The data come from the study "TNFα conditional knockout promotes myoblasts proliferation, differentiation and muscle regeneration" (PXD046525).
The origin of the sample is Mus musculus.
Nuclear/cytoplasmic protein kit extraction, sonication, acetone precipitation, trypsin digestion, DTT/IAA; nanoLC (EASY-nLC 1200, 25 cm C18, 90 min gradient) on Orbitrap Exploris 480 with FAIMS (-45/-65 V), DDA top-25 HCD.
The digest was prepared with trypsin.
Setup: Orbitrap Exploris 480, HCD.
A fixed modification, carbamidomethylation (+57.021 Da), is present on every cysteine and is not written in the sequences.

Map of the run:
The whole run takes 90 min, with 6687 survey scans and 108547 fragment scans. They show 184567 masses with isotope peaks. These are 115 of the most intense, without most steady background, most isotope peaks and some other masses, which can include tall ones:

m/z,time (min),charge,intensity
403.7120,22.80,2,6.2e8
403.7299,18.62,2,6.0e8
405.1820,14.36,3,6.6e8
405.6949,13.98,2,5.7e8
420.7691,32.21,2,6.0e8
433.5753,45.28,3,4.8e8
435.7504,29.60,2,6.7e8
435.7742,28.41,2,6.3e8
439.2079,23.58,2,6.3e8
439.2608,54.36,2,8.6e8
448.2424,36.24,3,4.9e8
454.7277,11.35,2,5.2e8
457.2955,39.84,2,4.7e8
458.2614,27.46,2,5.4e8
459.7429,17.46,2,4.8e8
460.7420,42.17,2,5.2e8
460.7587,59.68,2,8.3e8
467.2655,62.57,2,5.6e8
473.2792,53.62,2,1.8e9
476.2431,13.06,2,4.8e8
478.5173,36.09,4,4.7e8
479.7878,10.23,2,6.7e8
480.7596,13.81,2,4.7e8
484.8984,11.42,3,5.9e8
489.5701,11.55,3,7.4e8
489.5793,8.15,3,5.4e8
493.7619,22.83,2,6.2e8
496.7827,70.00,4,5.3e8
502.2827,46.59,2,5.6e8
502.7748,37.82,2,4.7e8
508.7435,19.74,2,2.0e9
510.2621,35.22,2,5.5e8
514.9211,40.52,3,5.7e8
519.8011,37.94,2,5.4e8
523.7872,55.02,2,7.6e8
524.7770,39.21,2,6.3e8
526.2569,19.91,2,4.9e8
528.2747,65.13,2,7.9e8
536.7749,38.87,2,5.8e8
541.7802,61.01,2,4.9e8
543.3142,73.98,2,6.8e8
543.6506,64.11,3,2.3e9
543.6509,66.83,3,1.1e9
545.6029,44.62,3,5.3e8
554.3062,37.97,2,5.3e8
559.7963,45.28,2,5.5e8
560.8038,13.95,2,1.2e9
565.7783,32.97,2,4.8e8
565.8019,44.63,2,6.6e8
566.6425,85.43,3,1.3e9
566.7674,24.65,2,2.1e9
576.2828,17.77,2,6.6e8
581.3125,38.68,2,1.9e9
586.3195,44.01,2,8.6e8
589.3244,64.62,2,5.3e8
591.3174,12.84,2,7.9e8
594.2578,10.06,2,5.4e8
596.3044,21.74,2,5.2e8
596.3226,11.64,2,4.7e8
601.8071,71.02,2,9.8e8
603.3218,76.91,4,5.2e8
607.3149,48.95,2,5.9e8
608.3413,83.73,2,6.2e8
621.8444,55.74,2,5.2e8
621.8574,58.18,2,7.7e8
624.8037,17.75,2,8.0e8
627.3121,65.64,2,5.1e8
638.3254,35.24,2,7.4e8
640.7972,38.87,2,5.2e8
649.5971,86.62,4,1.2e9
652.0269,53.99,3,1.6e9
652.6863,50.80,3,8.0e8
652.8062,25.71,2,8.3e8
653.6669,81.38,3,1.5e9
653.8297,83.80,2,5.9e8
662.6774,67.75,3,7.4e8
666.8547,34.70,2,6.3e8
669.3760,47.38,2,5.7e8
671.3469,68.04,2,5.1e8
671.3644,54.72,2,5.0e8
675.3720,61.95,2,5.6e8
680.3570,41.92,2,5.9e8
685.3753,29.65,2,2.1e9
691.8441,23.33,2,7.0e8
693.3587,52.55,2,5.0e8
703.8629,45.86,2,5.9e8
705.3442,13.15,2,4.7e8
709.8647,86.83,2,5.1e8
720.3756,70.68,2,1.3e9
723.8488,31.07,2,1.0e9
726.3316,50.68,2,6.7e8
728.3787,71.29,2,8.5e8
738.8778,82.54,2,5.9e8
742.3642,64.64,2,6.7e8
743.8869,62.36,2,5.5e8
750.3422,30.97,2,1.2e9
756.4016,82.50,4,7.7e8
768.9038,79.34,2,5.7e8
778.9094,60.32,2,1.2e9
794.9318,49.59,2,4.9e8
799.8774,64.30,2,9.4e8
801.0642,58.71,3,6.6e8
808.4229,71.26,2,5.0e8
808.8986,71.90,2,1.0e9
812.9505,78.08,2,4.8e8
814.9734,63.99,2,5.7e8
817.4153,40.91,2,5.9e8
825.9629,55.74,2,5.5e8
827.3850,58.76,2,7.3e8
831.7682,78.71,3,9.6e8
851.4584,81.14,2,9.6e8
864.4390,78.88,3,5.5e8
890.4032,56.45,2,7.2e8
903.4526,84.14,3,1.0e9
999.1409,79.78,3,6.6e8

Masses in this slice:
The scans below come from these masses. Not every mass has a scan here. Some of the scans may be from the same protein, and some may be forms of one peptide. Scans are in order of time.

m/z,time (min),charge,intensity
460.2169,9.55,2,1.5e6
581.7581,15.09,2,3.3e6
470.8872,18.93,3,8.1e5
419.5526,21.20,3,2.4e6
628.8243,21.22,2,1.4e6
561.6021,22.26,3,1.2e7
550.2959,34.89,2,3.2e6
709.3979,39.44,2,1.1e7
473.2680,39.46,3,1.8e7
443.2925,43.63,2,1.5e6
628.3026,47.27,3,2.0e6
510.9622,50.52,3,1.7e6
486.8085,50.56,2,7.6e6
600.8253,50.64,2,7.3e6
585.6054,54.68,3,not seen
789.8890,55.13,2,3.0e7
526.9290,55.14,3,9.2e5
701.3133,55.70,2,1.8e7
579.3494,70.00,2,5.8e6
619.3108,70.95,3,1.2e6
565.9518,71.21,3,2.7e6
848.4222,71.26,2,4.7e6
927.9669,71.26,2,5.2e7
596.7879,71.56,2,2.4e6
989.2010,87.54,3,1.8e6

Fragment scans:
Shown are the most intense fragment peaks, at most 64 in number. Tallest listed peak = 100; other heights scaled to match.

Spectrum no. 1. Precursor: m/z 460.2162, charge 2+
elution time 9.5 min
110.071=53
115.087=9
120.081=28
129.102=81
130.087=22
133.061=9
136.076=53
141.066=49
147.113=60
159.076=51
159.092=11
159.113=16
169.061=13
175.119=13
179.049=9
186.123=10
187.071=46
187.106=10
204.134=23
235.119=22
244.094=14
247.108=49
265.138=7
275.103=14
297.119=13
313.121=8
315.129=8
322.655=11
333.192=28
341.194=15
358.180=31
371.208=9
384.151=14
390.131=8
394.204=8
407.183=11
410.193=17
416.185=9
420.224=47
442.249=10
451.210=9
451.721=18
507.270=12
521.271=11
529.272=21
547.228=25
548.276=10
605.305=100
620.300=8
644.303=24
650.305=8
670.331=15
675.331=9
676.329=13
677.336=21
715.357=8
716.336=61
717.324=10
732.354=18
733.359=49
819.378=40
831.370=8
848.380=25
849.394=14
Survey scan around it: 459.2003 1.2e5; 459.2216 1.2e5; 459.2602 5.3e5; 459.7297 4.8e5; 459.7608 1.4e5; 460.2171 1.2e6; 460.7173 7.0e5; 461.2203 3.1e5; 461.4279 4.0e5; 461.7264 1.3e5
Peptide matches:
- ADQGQSWK | 99%
From: Glutathione S-transferase P 1 (Gstp1, P19157) (or a close relative)
Marked peaks: 129.102 = y1-H2O; 130.087 = y1-NH3; 147.113 = y1; 159.076 = a2; 159.092 = imm W; 169.061 = b2-H2O; 187.071 = b2; 244.094 = internal-DQ; 297.119 = b3-H2O; 315.129 = b3; 333.192 = y2; 358.180 = y6-H2O^2; 416.185 = y7-NH3^2; 420.224 = y3; 451.210 = prec-H2O^2; 548.276 = y4; 605.305 = y5; 715.357 = y6-H2O; 716.336 = y6-NH3; 733.359 = y6; 831.370 = y7-NH3; 848.380 = y7

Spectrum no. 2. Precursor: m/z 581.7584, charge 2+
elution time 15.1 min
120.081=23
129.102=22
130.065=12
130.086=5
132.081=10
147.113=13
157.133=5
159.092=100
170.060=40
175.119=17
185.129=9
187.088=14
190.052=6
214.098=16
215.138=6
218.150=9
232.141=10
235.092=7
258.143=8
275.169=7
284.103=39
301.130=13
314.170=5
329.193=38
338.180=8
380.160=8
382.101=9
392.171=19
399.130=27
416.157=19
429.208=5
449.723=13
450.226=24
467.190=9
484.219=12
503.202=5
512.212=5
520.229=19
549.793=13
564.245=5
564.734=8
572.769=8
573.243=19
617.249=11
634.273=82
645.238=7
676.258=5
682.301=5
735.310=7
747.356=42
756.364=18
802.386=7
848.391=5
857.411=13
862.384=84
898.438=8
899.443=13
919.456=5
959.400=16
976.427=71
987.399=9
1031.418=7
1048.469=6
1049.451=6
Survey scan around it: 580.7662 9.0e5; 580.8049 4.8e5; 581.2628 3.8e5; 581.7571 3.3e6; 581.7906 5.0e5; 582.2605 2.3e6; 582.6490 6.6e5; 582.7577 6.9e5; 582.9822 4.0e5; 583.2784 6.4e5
Peptide matches: no reliable match

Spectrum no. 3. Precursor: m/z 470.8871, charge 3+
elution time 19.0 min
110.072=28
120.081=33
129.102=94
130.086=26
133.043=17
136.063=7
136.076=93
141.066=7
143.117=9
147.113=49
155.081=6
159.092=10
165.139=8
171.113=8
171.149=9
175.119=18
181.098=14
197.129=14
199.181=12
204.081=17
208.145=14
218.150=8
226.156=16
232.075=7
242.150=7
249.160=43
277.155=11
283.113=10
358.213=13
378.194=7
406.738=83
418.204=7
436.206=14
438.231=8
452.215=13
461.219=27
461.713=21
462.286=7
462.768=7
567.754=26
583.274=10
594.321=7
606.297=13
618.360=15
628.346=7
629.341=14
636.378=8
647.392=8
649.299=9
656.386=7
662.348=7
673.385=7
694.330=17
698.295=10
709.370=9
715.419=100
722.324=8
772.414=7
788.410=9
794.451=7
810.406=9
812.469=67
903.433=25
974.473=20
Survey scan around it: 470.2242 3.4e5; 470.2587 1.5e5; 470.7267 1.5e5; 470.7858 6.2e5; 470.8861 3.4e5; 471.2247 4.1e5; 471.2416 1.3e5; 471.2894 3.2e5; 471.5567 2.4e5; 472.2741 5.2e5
Peptide matches:
- LYCAN(+0.98)GHTFQAK | 99%
From: Protein kinase C iota type (Prkci, Q62074)
Marked peaks: 110.072 = imm H; 120.081 = imm F; 129.102 = y1-H2O; 130.086 = y1-NH3; 133.043 = imm C(cam); 136.076 = imm Y; 147.113 = y1; 218.150 = y2; 249.160 = a2; 277.155 = b2; 452.215 = y8^2; 567.754 = y10^2; 594.321 = y5; 788.410 = y7; 903.433 = y8; 974.473 = y9

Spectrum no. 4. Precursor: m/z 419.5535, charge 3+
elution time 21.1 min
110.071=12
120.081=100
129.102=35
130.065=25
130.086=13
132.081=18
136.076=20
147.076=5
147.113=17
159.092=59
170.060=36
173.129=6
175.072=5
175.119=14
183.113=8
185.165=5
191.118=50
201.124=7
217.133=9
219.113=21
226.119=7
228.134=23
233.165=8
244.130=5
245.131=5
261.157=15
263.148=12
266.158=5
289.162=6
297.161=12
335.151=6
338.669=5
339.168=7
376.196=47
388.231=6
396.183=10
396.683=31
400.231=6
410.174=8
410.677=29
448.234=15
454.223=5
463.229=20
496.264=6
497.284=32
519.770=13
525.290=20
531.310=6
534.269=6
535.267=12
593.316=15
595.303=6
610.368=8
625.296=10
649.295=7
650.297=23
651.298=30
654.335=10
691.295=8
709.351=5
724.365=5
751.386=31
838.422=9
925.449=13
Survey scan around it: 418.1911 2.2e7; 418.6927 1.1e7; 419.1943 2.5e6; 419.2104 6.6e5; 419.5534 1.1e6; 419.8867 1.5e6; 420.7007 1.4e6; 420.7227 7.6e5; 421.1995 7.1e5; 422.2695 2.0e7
Peptide matches:
- AFLSSPEHVNR | 99%
From: Glutathione S-transferase P 1 (Gstp1, P19157) (or a close relative)
Marked peaks: 110.071 = imm H; 120.081 = imm F; 175.119 = y1; 191.118 = a2; 219.113 = b2; 263.148 = y4^2; 289.162 = y2; 376.196 = y6^2; 388.231 = y3; 454.223 = y8-H2O^2; 463.229 = y8^2; 519.770 = y9^2; 525.290 = y4; 654.335 = y5; 751.386 = y6; 838.422 = y7; 925.449 = y8

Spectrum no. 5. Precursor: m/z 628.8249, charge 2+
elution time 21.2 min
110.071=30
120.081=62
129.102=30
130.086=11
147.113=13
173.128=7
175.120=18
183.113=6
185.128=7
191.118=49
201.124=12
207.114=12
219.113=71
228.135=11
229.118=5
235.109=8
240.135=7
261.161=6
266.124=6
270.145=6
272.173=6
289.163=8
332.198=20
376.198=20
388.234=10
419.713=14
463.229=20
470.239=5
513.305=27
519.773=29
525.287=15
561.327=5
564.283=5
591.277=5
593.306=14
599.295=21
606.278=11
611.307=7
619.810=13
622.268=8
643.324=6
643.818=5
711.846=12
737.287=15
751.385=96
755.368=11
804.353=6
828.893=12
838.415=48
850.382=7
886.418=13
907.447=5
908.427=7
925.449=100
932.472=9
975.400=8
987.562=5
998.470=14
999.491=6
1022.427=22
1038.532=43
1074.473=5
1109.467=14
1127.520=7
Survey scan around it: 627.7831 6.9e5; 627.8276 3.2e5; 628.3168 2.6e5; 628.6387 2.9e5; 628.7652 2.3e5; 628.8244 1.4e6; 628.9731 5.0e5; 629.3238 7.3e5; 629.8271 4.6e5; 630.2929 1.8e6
Same neutral mass as scan 4, at another charge and at about the same time. The peaks in common include scan 4's y3, y4, y6, y6^2, y7, y8, y8^2 and y9^2.
Peptide matches:
- AFLSSPEHVNR | 99%
From: Glutathione S-transferase P 1 (Gstp1, P19157) (or a close relative)
Marked peaks: 110.071 = imm H; 120.081 = imm F; 173.128 = internal-LS-CO; 175.120 = y1; 183.113 = internal-LS-H2O; 191.118 = a2; 201.124 = internal-LS; 219.113 = b2; 261.161 = internal-FL; 289.163 = y2; 332.198 = b3; 376.198 = y6^2; 388.234 = y3; 419.713 = y7^2; 463.229 = y8^2; 519.773 = y9^2; 525.287 = y4; 593.306 = y10^2; 751.385 = y6; 838.415 = y7; 907.447 = y8-H2O; 908.427 = y8-NH3; 925.449 = y8; 1038.532 = y9

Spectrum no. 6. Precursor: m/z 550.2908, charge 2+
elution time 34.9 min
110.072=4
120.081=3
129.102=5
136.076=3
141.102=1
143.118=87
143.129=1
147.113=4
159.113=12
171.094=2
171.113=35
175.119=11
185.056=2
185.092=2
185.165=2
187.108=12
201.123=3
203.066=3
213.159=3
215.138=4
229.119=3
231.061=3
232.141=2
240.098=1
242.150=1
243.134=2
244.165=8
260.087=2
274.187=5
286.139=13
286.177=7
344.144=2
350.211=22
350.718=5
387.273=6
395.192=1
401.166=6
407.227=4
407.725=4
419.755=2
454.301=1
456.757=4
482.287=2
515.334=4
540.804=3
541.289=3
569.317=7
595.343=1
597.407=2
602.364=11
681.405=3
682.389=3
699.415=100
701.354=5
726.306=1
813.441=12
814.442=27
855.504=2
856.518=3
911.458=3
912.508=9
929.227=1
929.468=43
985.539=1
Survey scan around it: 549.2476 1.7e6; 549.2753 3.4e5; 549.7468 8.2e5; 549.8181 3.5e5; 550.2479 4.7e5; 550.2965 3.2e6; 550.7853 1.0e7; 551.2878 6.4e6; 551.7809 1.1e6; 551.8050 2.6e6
Peptide matches:
- GLDDPSQIVR | 99%
From: Importin-4 (Ipo4, Q8VI75)
Marked peaks: 143.118 = a2; 171.113 = b2; 175.119 = y1; 185.092 = internal-PS; 185.165 = internal-IV-CO; 201.123 = internal-LD-CO; 203.066 = internal-DD-CO; 213.159 = internal-IV; 229.119 = internal-LD; 231.061 = internal-DD; 242.150 = internal-QI; 274.187 = y2; 286.139 = b3; 344.144 = internal-LDD; 350.211 = y6^2; 387.273 = y3; 401.166 = b4; 407.725 = y7^2; 515.334 = y4; 541.289 = prec-H2O^2; 602.364 = y5; 681.405 = y6-H2O; 682.389 = y6-NH3; 699.415 = y6; 814.442 = y7; 911.458 = y8-H2O; 929.468 = y8

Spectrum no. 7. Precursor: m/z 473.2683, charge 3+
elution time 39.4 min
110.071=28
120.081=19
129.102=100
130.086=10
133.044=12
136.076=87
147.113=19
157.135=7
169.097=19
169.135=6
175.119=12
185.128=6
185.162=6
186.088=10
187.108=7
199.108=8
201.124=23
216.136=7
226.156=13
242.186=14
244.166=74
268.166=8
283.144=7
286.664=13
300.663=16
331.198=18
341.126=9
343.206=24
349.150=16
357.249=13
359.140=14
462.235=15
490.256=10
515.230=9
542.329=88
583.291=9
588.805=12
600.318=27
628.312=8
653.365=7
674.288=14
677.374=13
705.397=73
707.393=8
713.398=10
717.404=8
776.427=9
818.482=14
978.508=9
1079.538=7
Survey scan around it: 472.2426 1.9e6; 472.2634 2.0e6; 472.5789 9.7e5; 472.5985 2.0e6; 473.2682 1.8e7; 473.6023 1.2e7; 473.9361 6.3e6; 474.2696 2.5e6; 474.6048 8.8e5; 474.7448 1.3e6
Peptide matches:
- LKPTCLYGQLPK | 99%
From: Glutathione S-transferase P 1 (Gstp1, P19157) (or a close relative)
Marked peaks: 129.102 = y1-H2O; 130.086 = y1-NH3; 133.044 = imm C(cam); 136.076 = imm Y; 147.113 = y1; 186.088 = internal-GQ; 199.108 = internal-PT; 226.156 = y2-H2O; 242.186 = b2; 244.166 = y2; 300.663 = b5^2; 341.126 = internal-PTC-H2O; 349.150 = internal-YGQ; 357.249 = y3; 359.140 = internal-PTC; 462.235 = internal-LYGQ; 542.329 = y5; 583.291 = b5-NH3; 588.805 = y10^2; 600.318 = b5; 705.397 = y6; 713.398 = b6; 818.482 = y7; 978.508 = y8

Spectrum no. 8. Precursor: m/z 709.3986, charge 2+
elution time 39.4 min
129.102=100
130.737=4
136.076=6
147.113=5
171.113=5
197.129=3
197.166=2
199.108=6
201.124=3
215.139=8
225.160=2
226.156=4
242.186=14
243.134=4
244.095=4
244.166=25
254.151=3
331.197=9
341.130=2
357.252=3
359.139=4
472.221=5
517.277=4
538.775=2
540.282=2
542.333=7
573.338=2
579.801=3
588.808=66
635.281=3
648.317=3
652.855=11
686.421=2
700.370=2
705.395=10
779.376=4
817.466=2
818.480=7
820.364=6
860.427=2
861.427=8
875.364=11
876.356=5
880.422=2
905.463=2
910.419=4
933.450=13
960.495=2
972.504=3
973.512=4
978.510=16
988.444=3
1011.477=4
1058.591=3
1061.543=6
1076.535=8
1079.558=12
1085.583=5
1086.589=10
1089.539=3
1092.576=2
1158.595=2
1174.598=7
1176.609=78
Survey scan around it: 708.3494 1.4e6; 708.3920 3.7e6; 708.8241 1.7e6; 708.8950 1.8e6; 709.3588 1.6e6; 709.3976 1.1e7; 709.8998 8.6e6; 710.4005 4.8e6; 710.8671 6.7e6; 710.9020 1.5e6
The same neutral mass as scan 7, at another charge and at about the same time. Shared peaks include that scan's y1, y2, y3, y5, y6, y7, y8 and y10^2.
Peptide matches:
- LKPTCLYGQLPK | 99%
From: Glutathione S-transferase P 1 (Gstp1, P19157) (or a close relative)
Marked peaks: 129.102 = y1-H2O; 136.076 = imm Y; 147.113 = y1; 171.113 = internal-PT-CO; 199.108 = internal-PT; 225.160 = b2-NH3; 226.156 = y2-H2O; 242.186 = b2; 244.166 = y2; 341.130 = internal-PTC-H2O; 357.252 = y3; 359.139 = internal-PTC; 472.221 = internal-PTCL; 540.282 = y9^2; 542.333 = y5; 579.801 = y10-H2O^2; 588.808 = y10^2; 652.855 = y11^2; 705.395 = y6; 818.480 = y7; 978.510 = y8; 1061.543 = b9; 1079.558 = y9; 1158.595 = y10-H2O; 1176.609 = y10

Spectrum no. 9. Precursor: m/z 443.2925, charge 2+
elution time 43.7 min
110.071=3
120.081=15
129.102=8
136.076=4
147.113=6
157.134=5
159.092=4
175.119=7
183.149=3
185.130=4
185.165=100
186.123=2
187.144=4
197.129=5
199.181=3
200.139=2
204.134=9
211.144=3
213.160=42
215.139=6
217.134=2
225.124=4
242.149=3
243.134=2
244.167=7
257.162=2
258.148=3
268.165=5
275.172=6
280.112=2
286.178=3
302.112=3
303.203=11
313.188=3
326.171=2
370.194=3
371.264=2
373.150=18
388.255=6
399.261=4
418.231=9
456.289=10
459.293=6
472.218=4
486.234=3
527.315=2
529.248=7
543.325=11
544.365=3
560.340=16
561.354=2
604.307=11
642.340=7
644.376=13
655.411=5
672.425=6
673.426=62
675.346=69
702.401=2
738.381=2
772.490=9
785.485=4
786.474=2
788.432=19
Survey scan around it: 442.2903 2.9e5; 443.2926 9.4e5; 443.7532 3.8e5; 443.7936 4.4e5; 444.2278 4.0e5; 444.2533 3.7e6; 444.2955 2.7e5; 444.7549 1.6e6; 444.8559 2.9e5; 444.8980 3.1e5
Peptide matches:
- LVLTALQK | 99%
From: Importin-4 (Ipo4, Q8VI75)
Marked peaks: 129.102 = y1-H2O; 147.113 = y1; 157.134 = internal-AL-CO; 185.130 = internal-AL; 185.165 = a2; 187.144 = internal-LT-CO; 197.129 = internal-LT-H2O; 213.160 = b2; 215.139 = internal-LT; 242.149 = internal-LQ; 257.162 = y2-H2O; 258.148 = y2-NH3; 268.165 = internal-LTA-H2O; 275.172 = y2; 286.178 = internal-LTA; 313.188 = internal-ALQ; 388.255 = y3; 399.261 = internal-LTAL; 459.293 = y4; 560.340 = y5; 655.411 = y6-H2O; 673.426 = y6; 772.490 = y7

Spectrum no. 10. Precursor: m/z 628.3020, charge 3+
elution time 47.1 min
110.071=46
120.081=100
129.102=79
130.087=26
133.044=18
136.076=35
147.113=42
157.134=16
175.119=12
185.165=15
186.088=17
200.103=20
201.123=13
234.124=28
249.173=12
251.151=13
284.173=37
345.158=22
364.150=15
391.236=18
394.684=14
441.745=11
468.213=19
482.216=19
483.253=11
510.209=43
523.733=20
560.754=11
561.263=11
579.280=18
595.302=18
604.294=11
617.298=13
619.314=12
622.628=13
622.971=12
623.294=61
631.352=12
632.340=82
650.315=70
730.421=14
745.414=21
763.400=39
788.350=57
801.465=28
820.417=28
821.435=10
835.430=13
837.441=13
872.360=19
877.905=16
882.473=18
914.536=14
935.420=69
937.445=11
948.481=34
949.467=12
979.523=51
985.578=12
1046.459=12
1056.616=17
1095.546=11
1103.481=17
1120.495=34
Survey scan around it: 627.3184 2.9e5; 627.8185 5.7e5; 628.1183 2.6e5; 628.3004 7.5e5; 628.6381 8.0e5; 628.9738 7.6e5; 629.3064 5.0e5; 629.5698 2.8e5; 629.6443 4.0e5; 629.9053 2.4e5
Peptide matches:
- KSAYEALGQFCCALHK | 99%
From: Importin-4 (Ipo4, Q8VI75)
Marked peaks: 110.071 = imm H; 120.081 = imm F; 129.102 = y1-H2O; 130.087 = y1-NH3; 133.044 = imm C(cam); 136.076 = imm Y; 147.113 = y1; 186.088 = internal-GQ; 251.151 = internal-LH; 284.173 = y2; 345.158 = internal-CAL; 364.150 = internal-AYE; 394.684 = y6^2; 468.213 = y7^2; 482.216 = internal-CALH; 523.733 = y8-NH3^2; 560.754 = y9^2; 561.263 = b5-H2O; 579.280 = b5; 617.298 = y10^2; 622.628 = prec-NH3^3; 650.315 = b6; 763.400 = b7; 788.350 = y6; 820.417 = b8; 877.905 = y15^2; 935.420 = y7; 948.481 = b9; 1046.459 = y8-NH3; 1095.546 = b10; 1103.481 = y9-NH3; 1120.495 = y9

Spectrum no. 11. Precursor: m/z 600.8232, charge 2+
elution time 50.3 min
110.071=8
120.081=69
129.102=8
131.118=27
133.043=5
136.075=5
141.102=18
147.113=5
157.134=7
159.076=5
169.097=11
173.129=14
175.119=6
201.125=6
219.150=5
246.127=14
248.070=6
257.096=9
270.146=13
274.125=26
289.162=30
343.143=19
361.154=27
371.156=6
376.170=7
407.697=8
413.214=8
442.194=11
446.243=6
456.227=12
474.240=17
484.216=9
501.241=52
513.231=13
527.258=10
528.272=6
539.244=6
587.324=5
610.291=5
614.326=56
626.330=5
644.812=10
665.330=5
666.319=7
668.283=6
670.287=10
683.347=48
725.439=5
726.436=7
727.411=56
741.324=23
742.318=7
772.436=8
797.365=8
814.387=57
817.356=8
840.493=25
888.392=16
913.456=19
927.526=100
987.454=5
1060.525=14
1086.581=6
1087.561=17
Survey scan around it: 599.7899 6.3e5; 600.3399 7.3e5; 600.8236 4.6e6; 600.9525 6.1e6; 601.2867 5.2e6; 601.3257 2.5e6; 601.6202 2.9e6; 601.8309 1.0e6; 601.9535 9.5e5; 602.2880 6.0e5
Peptide matches:
- ICSLILPDNR | 99%
From: Importin-4 (Ipo4, Q8VI75)
Marked peaks: 133.043 = imm C(cam); 173.129 = internal-SL-CO; 175.119 = y1; 201.125 = internal-SL; 246.127 = a2; 248.070 = internal-CS; 274.125 = b2; 289.162 = y2; 343.143 = b3-H2O; 361.154 = b3; 446.243 = a4; 456.227 = b4-H2O; 474.240 = b4; 484.216 = y4-NH3; 501.241 = y4; 587.324 = b5; 614.326 = y5; 727.411 = y6; 840.493 = y7; 927.526 = y8; 1087.561 = y9

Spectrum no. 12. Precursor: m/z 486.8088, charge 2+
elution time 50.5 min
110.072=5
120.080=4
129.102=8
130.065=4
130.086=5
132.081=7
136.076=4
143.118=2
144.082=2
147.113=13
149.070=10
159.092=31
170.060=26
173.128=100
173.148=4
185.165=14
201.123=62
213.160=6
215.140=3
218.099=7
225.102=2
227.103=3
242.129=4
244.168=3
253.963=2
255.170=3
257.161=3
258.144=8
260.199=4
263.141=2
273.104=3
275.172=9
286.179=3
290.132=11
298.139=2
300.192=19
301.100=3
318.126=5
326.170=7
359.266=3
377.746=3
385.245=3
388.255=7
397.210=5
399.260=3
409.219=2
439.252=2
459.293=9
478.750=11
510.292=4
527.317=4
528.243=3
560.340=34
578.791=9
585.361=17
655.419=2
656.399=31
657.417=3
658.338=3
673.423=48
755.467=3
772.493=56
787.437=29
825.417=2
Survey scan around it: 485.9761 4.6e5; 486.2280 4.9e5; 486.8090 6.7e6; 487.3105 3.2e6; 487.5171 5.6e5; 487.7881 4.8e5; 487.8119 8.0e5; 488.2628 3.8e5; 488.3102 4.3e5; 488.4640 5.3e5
Compared with scan 9, the neutral mass is about 87.03 Da heavier. Shared peaks include scan 9's y1, y2, y3, y4, y5, y6 and y7. Moved by the same mass: that scan's b2 to 300.192 (b3 here).
Peptide matches:
- SLVLTALQK | 99%
From: Importin-4 (Ipo4, Q8VI75)
Marked peaks: 129.102 = y1-H2O; 130.086 = y1-NH3; 147.113 = y1; 173.128 = a2; 185.165 = internal-LV-CO; 201.123 = b2; 213.160 = internal-LV; 215.140 = internal-LT; 257.161 = y2-H2O; 258.144 = y2-NH3; 275.172 = y2; 300.192 = b3; 377.746 = y7-H2O^2; 385.245 = internal-VLTA; 388.255 = y3; 399.260 = internal-LTAL; 459.293 = y4; 560.340 = y5; 585.361 = b6; 655.419 = y6-H2O; 656.399 = y6-NH3; 673.423 = y6; 755.467 = y7-NH3; 772.493 = y7

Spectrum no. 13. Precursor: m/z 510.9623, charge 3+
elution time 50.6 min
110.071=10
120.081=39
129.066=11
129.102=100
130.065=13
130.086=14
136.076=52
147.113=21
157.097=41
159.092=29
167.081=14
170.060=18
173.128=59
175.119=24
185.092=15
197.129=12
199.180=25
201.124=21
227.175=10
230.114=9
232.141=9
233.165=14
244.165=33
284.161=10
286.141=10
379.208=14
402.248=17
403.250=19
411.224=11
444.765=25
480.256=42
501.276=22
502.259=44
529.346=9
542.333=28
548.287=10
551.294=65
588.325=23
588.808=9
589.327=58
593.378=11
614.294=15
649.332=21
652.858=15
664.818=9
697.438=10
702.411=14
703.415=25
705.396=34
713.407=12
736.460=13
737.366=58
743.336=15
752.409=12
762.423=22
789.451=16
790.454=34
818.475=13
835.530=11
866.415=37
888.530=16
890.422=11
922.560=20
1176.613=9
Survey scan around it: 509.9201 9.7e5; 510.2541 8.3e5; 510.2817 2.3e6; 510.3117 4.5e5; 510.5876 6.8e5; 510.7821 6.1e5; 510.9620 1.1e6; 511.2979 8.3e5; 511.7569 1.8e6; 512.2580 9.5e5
Relative to scan 7, this peptide measures about 113.08 Da heavier. Recurring here: that scan's y1, y2, y5, y6, y7 and y10^2. Shifted by that mass: that scan's b5 to 713.407 (b6 here).
Peptide matches:
- LLKPTCLYGQLPK | 99%
From: Glutathione S-transferase P 1 (Gstp1, P19157) (or a close relative)
Marked peaks: 129.102 = y1-H2O; 130.086 = y1-NH3; 136.076 = imm Y; 147.113 = y1; 199.180 = a2; 227.175 = b2; 244.165 = y2; 542.333 = y5; 588.808 = y10^2; 652.858 = y11^2; 705.396 = y6; 713.407 = b6; 818.475 = y7; 1176.613 = y10

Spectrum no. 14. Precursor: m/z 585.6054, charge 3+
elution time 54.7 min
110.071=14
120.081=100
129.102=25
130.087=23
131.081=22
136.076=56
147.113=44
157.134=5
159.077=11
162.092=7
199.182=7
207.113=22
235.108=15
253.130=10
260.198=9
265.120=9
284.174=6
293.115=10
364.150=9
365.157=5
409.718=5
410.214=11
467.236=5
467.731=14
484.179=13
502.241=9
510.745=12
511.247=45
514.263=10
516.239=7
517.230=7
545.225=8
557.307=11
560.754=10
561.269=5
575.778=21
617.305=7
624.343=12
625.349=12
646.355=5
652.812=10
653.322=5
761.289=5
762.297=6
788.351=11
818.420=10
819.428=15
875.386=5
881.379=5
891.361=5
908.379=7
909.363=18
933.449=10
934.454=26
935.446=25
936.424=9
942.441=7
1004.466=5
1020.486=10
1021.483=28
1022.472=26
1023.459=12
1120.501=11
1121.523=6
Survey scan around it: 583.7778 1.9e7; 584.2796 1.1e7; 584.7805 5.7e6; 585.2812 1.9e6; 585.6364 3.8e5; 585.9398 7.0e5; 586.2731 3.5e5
Compared with scan 10, this peptide measures about 128.09 Da lighter. Shared peaks include scan 10's y1, y2, y6, y9, y9^2 and y10^2.
Peptide matches:
- SAYEALGQFCCALHK | 99%
From: Importin-4 (Ipo4, Q8VI75)
Marked peaks: 110.071 = imm H; 120.081 = imm F; 129.102 = y1-H2O; 130.087 = y1-NH3; 131.081 = a2; 136.076 = imm Y; 147.113 = y1; 159.077 = b2; 284.174 = y2; 364.150 = internal-AYE; 560.754 = y9^2; 617.305 = y10^2; 652.812 = y11^2; 788.351 = y6; 1120.501 = y9

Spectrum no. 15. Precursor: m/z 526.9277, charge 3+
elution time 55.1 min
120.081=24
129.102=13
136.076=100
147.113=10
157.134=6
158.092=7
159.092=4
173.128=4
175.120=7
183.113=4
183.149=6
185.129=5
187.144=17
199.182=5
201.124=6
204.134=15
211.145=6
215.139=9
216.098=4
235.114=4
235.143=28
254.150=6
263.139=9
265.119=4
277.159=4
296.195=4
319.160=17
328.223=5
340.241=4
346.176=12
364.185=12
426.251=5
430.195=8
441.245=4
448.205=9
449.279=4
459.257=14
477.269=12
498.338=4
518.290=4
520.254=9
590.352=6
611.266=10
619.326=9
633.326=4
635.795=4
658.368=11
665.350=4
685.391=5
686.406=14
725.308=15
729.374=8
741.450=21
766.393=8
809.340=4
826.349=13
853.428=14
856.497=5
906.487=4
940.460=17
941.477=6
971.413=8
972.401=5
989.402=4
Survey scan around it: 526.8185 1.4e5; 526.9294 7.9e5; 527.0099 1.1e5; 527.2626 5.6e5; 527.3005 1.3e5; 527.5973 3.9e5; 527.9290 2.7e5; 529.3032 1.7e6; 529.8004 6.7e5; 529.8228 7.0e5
Peptide matches:
- YVTLIYTNYEN(+0.98)GK | 99%
From: Glutathione S-transferase P 1 (Gstp1, P19157)
Marked peaks: 129.102 = y1-H2O; 136.076 = imm Y; 147.113 = y1; 173.128 = internal-VT-CO; 183.113 = internal-VT-H2O; 187.144 = internal-TL-CO; 201.124 = internal-VT; 204.134 = y2; 215.139 = internal-TL; 216.098 = internal-TN; 235.143 = a2; 263.139 = b2; 265.119 = internal-YT; 319.160 = y3; 328.223 = internal-TLI; 346.176 = b3-H2O; 364.185 = b3; 430.195 = y4-H2O; 448.205 = y4; 459.257 = b4-H2O; 477.269 = b4; 590.352 = b5; 611.266 = y5; 725.308 = y6; 809.340 = y7-NH3; 826.349 = y7; 971.413 = y8-H2O; 972.401 = y8-NH3; 989.402 = y8

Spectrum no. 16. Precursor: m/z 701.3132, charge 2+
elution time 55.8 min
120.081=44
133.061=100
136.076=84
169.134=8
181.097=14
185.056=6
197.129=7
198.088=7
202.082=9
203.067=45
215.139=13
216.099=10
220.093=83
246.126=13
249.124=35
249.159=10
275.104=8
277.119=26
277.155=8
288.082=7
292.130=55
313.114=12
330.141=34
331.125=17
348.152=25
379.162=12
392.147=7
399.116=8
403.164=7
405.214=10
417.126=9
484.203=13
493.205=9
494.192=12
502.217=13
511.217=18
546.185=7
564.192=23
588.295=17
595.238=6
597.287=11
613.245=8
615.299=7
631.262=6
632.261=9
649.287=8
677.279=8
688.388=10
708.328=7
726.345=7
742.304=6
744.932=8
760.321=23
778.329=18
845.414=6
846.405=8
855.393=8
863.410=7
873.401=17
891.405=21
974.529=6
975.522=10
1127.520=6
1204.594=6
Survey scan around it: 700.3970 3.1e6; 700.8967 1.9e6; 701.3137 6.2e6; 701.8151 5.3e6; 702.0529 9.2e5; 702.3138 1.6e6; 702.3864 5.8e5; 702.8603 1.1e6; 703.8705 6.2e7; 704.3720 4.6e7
Peptide matches:
- FEDGDLTLYQSN | 99%
From: Glutathione S-transferase P 1 (Gstp1, P19157) (or a close relative)
Marked peaks: 120.081 = imm F; 133.061 = y1; 136.076 = imm Y; 197.129 = internal-LT-H2O; 198.088 = internal-QS-H2O; 202.082 = y2-H2O; 203.067 = y2-NH3; 215.139 = internal-LT; 216.099 = internal-QS; 220.093 = y2; 249.124 = a2; 249.159 = internal-LY-CO; 277.119 = b2; 277.155 = internal-LY; 288.082 = internal-DGD; 292.130 = internal-YQ; 330.141 = y3-H2O; 331.125 = y3-NH3; 348.152 = y3; 379.162 = internal-YQS; 392.147 = b3; 405.214 = internal-LYQ; 417.126 = internal-EDGD; 493.205 = y4-H2O; 494.192 = y4-NH3; 511.217 = y4; 546.185 = b5-H2O; 564.192 = b5; 649.287 = a6; 677.279 = b6; 708.328 = y6-NH3; 760.321 = b7-H2O; 778.329 = b7; 863.410 = a8; 873.401 = b8-H2O; 891.405 = b8

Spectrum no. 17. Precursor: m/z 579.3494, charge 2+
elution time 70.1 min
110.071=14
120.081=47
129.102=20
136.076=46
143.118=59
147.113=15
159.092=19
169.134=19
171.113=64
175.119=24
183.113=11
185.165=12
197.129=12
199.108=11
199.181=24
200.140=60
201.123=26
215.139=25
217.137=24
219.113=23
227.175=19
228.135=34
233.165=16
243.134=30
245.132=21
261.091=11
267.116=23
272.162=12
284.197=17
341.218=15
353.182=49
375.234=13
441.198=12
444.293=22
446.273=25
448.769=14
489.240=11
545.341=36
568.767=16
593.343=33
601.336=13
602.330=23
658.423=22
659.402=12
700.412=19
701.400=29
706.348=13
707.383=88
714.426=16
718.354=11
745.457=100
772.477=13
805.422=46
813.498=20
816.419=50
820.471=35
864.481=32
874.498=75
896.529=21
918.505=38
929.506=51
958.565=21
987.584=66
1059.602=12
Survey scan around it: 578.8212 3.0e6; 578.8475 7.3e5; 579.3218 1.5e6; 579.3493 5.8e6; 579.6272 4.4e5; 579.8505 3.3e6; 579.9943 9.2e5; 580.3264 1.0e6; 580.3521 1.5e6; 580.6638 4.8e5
Peptide matches:
- AVLESLTGVLR | 99%
From: Importin-4 (Ipo4, Q8VI75)
Marked peaks: 143.118 = a2; 171.113 = b2; 175.119 = y1; 272.162 = internal-LTG; 284.197 = b3; 444.293 = y4; 545.341 = y5; 658.423 = y6; 745.457 = y7; 874.498 = y8; 987.584 = y9

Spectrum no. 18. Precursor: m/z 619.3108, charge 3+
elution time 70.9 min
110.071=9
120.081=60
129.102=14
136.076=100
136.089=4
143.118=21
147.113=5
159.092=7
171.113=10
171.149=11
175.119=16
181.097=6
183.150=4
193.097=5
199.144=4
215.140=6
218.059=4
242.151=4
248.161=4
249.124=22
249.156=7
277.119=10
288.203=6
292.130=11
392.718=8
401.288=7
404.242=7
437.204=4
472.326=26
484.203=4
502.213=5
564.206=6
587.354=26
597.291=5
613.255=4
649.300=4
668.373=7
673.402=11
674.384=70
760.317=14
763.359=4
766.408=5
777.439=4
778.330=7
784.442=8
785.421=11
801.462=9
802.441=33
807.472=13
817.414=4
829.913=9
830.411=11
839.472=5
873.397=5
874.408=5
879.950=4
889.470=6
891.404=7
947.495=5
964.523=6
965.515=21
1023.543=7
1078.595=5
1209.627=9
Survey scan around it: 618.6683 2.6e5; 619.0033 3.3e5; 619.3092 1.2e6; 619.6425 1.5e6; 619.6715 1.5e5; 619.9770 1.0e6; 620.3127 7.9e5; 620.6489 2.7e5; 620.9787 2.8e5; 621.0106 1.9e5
Compared with scan 16, this peptide measures about 454.30 Da heavier. The peaks in common include that scan's b2, b7 and b8. Moved by the same mass: that scan's y1 to 587.354 (y5 here), y2 to 674.384 (y6 here), y3 to 802.441 (y7 here), y4 to 965.515 (y8 here).
Peptide matches:
- FEDGDLTLYQSN(+0.98)AILR | 99%
From: Glutathione S-transferase P 1 (Gstp1, P19157) (or a close relative)
Marked peaks: 120.081 = imm F; 136.076 = imm Y; 175.119 = y1; 215.140 = internal-LT; 249.124 = a2; 277.119 = b2; 288.203 = y2; 292.130 = internal-YQ; 392.718 = y7-H2O^2; 401.288 = y3; 472.326 = y4; 587.354 = y5; 674.384 = y6; 760.317 = b7-H2O; 778.330 = b7; 784.442 = y7-H2O; 785.421 = y7-NH3; 802.441 = y7; 873.397 = b8-H2O; 874.408 = b8-H2O 13C; 891.404 = b8; 947.495 = y8-H2O; 965.515 = y8; 1078.595 = y9

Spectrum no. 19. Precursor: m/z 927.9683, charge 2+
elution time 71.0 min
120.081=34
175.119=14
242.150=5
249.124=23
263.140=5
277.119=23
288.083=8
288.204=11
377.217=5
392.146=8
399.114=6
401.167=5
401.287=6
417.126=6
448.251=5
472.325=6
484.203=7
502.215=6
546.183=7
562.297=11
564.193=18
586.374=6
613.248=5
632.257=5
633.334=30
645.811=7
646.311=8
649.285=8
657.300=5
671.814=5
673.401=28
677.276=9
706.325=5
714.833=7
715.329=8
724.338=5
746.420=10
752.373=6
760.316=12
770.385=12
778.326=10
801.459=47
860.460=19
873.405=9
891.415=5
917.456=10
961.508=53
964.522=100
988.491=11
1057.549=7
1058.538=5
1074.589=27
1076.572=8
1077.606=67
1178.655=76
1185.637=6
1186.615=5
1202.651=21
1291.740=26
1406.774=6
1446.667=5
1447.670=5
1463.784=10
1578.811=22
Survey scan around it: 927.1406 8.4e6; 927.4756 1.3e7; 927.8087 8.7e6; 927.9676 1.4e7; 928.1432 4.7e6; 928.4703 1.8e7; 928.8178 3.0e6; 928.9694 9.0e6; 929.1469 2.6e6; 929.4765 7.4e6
Against scan 18, this peptide measures about 0.99 Da lighter. Shared peaks include scan 18's b2, b7, b8, y1, y2, y3 and y4. Shifted by that mass: that scan's y5 to 586.374, y6 to 673.401, y7 to 801.459, y8 to 964.522, y9 to 1077.606.
Peptide matches:
- FEDGDLTLYQSNAILR | 99%
From: Glutathione S-transferase P 1 (Gstp1, P19157) (or a close relative)
Marked peaks: 120.081 = imm F; 175.119 = y1; 249.124 = a2; 277.119 = b2; 288.083 = internal-DGD; 288.204 = y2; 392.146 = b3; 401.167 = internal-DGDL; 401.287 = y3; 417.126 = internal-EDGD; 472.325 = y4; 546.183 = b5-H2O; 564.193 = b5; 586.374 = y5; 649.285 = a6; 673.401 = y6; 677.276 = b6; 760.316 = b7-H2O; 778.326 = b7; 801.459 = y7; 873.405 = b8-H2O; 891.415 = b8; 964.522 = y8; 1077.606 = y9; 1178.655 = y10; 1291.740 = y11; 1406.774 = y12; 1463.784 = y13; 1578.811 = y14
Likely interfering peptide: FAAEHTIFASNTSSLQITNIANATTR/3 at m/z 927.14, with 377.217 = y3; 448.251 = y4; 562.297 = y5; 633.334 = y6; 657.300 = b6; 746.420 = y7; 770.385 = b7; 860.460 = y8; 917.456 = b8; 961.508 = y9; 988.491 = b9; 1074.589 = y10; 1202.651 = y11

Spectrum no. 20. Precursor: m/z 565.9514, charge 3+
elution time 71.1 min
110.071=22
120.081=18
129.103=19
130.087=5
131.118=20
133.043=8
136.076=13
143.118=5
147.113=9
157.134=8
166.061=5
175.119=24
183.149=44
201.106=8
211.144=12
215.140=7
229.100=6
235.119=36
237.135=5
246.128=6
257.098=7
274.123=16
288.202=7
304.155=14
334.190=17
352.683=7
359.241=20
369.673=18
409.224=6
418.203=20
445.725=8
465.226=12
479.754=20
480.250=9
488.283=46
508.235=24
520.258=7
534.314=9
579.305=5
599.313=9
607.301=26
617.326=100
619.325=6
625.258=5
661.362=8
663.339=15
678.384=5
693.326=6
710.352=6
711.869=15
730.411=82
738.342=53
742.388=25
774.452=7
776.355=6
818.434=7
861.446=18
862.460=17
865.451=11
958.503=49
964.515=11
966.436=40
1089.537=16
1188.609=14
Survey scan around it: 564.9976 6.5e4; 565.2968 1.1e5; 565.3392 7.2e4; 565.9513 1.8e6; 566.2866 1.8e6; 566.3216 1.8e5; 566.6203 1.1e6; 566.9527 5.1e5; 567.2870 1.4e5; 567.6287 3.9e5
Peptide matches:
- LCPHVMPMLEEALR | 99%
From: Importin-4 (Ipo4, Q8VI75)
Marked peaks: 110.071 = imm H; 133.043 = imm C(cam); 175.119 = y1; 201.106 = internal-MP-CO; 229.100 = internal-MP; 235.119 = internal-PH; 237.135 = internal-HV; 246.128 = a2; 274.123 = b2; 288.202 = y2; 304.155 = b5^2; 334.190 = internal-PHV; 359.241 = y3; 369.673 = b6^2; 418.203 = b7^2; 465.226 = internal-PHVM; 479.754 = y8^2; 488.283 = y4; 508.235 = b4; 579.305 = a5; 599.313 = y5-H2O; 607.301 = b5; 617.326 = y5; 663.339 = y11^2; 710.352 = a6; 711.869 = y12^2; 730.411 = y6; 738.342 = b6; 861.446 = y7; 958.503 = y8; 966.436 = b8; 1089.537 = y9; 1188.609 = y10

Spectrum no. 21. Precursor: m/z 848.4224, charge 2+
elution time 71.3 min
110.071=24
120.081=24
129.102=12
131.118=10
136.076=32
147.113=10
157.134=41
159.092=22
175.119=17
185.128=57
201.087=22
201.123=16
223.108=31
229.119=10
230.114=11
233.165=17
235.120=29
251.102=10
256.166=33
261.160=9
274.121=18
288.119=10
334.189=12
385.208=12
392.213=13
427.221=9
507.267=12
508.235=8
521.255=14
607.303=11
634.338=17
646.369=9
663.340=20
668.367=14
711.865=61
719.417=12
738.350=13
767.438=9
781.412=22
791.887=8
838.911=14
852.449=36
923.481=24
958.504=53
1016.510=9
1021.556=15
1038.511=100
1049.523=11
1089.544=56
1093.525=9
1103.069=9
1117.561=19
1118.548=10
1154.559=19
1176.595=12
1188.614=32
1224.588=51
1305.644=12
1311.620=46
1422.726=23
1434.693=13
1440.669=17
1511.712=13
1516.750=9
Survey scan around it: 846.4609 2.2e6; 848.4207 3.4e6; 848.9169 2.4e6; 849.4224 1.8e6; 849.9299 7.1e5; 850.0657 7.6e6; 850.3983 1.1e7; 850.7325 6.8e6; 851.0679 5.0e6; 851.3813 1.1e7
Same neutral mass as scan 20, at another charge and at about the same time. The peaks in common include that scan's b5, b6, y1, y8, y9, y10, y11^2 and y12^2.
Peptide matches:
- LCPHVMPMLEEALR | 99%
From: Importin-4 (Ipo4, Q8VI75)
Marked peaks: 110.071 = imm H; 175.119 = y1; 274.121 = b2; 334.189 = internal-PHV; 508.235 = b4; 607.303 = b5; 663.340 = y11^2; 711.865 = y12^2; 738.350 = b6; 791.887 = y13^2; 958.504 = y8; 1089.544 = y9; 1188.614 = y10; 1422.726 = y12

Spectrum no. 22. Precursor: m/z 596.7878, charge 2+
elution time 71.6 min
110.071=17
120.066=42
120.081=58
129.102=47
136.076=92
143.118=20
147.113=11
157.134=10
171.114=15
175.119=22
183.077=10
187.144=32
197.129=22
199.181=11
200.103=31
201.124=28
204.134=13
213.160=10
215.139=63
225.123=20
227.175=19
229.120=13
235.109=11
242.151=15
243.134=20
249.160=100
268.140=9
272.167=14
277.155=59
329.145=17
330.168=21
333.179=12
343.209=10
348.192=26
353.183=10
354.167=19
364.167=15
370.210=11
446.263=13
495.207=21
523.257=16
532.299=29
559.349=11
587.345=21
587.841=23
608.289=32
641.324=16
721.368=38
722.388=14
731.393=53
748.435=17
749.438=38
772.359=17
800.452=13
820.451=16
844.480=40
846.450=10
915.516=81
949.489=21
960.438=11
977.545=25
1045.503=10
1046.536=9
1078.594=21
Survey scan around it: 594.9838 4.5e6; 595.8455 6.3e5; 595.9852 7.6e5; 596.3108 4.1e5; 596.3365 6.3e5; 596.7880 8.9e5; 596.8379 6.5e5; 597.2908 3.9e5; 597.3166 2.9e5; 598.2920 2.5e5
Peptide matches:
- AQELQAMMGLT | 90%
From: Importin-4 (Ipo4, Q8VI75)
Marked peaks: 120.066 = y1; 183.077 = b2-NH3; 200.103 = b2; 215.139 = y2-H2O; 329.145 = b3; 641.324 = b6; 772.359 = b7; 960.438 = b9

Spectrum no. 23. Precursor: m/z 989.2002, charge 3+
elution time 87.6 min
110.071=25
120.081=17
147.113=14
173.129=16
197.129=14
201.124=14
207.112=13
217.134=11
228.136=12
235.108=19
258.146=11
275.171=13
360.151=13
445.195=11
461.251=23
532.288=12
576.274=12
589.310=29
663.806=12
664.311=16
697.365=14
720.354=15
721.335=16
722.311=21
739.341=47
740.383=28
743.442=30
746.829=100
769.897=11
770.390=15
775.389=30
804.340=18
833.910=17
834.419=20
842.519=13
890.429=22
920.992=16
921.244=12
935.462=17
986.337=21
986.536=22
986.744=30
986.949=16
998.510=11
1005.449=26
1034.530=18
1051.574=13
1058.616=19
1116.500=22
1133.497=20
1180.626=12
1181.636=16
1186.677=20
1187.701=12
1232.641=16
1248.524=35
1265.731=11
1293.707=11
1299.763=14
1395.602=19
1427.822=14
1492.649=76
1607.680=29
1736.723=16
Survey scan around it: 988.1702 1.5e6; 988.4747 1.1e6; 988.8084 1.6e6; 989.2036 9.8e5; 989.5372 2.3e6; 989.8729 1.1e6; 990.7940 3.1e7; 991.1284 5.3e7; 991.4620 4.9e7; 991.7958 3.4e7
Peptide matches:
- EFLLTGHEDFHLVQIQSLETLGVLAR | 90%
From: Importin-4 (Ipo4, Q8VI75)
Marked peaks: 110.071 = imm H; 120.081 = imm F; 663.806 = b11^2; 664.311 = b11^2 13C; 720.354 = b12^2; 769.897 = b13^2; 833.910 = b14^2; 1058.616 = y10; 1181.636 = y21^2; 1186.677 = y11; 1299.763 = y12; 1427.822 = y13

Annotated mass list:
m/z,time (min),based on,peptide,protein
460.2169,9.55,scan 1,ADQGQSWK,Gstp1 (or a close relative)
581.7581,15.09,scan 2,unknown,-
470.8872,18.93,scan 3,LYCAN(+0.98)GHTFQAK,Prkci
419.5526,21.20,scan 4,AFLSSPEHVNR,Gstp1 (or a close relative)
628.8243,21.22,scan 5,AFLSSPEHVNR,Gstp1 (or a close relative)
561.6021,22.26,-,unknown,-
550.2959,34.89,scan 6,GLDDPSQIVR,Ipo4
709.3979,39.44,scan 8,LKPTCLYGQLPK,Gstp1 (or a close relative)
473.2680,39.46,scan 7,LKPTCLYGQLPK,Gstp1 (or a close relative)
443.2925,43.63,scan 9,LVLTALQK,Ipo4
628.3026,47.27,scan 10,KSAYEALGQFCCALHK,Ipo4
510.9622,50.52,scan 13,LLKPTCLYGQLPK,Gstp1 (or a close relative)
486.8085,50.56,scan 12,SLVLTALQK,Ipo4
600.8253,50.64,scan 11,ICSLILPDNR,Ipo4
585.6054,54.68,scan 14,SAYEALGQFCCALHK,Ipo4
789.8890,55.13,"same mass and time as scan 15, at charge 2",YVTLIYTNYEN(+0.98)GK,Gstp1
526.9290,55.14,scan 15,YVTLIYTNYEN(+0.98)GK,Gstp1
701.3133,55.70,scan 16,FEDGDLTLYQSN,Gstp1 (or a close relative)
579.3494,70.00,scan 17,AVLESLTGVLR,Ipo4
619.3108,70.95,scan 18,FEDGDLTLYQSN(+0.98)AILR,Gstp1 (or a close relative)
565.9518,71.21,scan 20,LCPHVMPMLEEALR,Ipo4
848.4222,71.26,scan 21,LCPHVMPMLEEALR,Ipo4
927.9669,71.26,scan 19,FEDGDLTLYQSNAILR,Gstp1 (or a close relative)
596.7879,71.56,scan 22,AQELQAMMGLT,Ipo4
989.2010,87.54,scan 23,EFLLTGHEDFHLVQIQSLETLGVLAR,Ipo4

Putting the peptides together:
- Scans 1, 4, 5, 7, 8, 13, 15, 16, 18 and 19: 7 peptides of Glutathione S-transferase P 1 (Gstp1, P19157). These scans cover residues 23-30, 43-71, 104-116 and 192-202 of its 210 residues. 6 of the peptides could also come from a close relative.
- Scans 6, 9, 10, 11, 12, 14, 17, 20, 21, 22 and 23: 10 peptides of Importin-4 (Ipo4, Q8VI75). These scans cover residues 82-90, 349-362, 402-411, 528-553, 716-731, 772-782, 1027-1036 and 1072-1082 of its 1082 residues.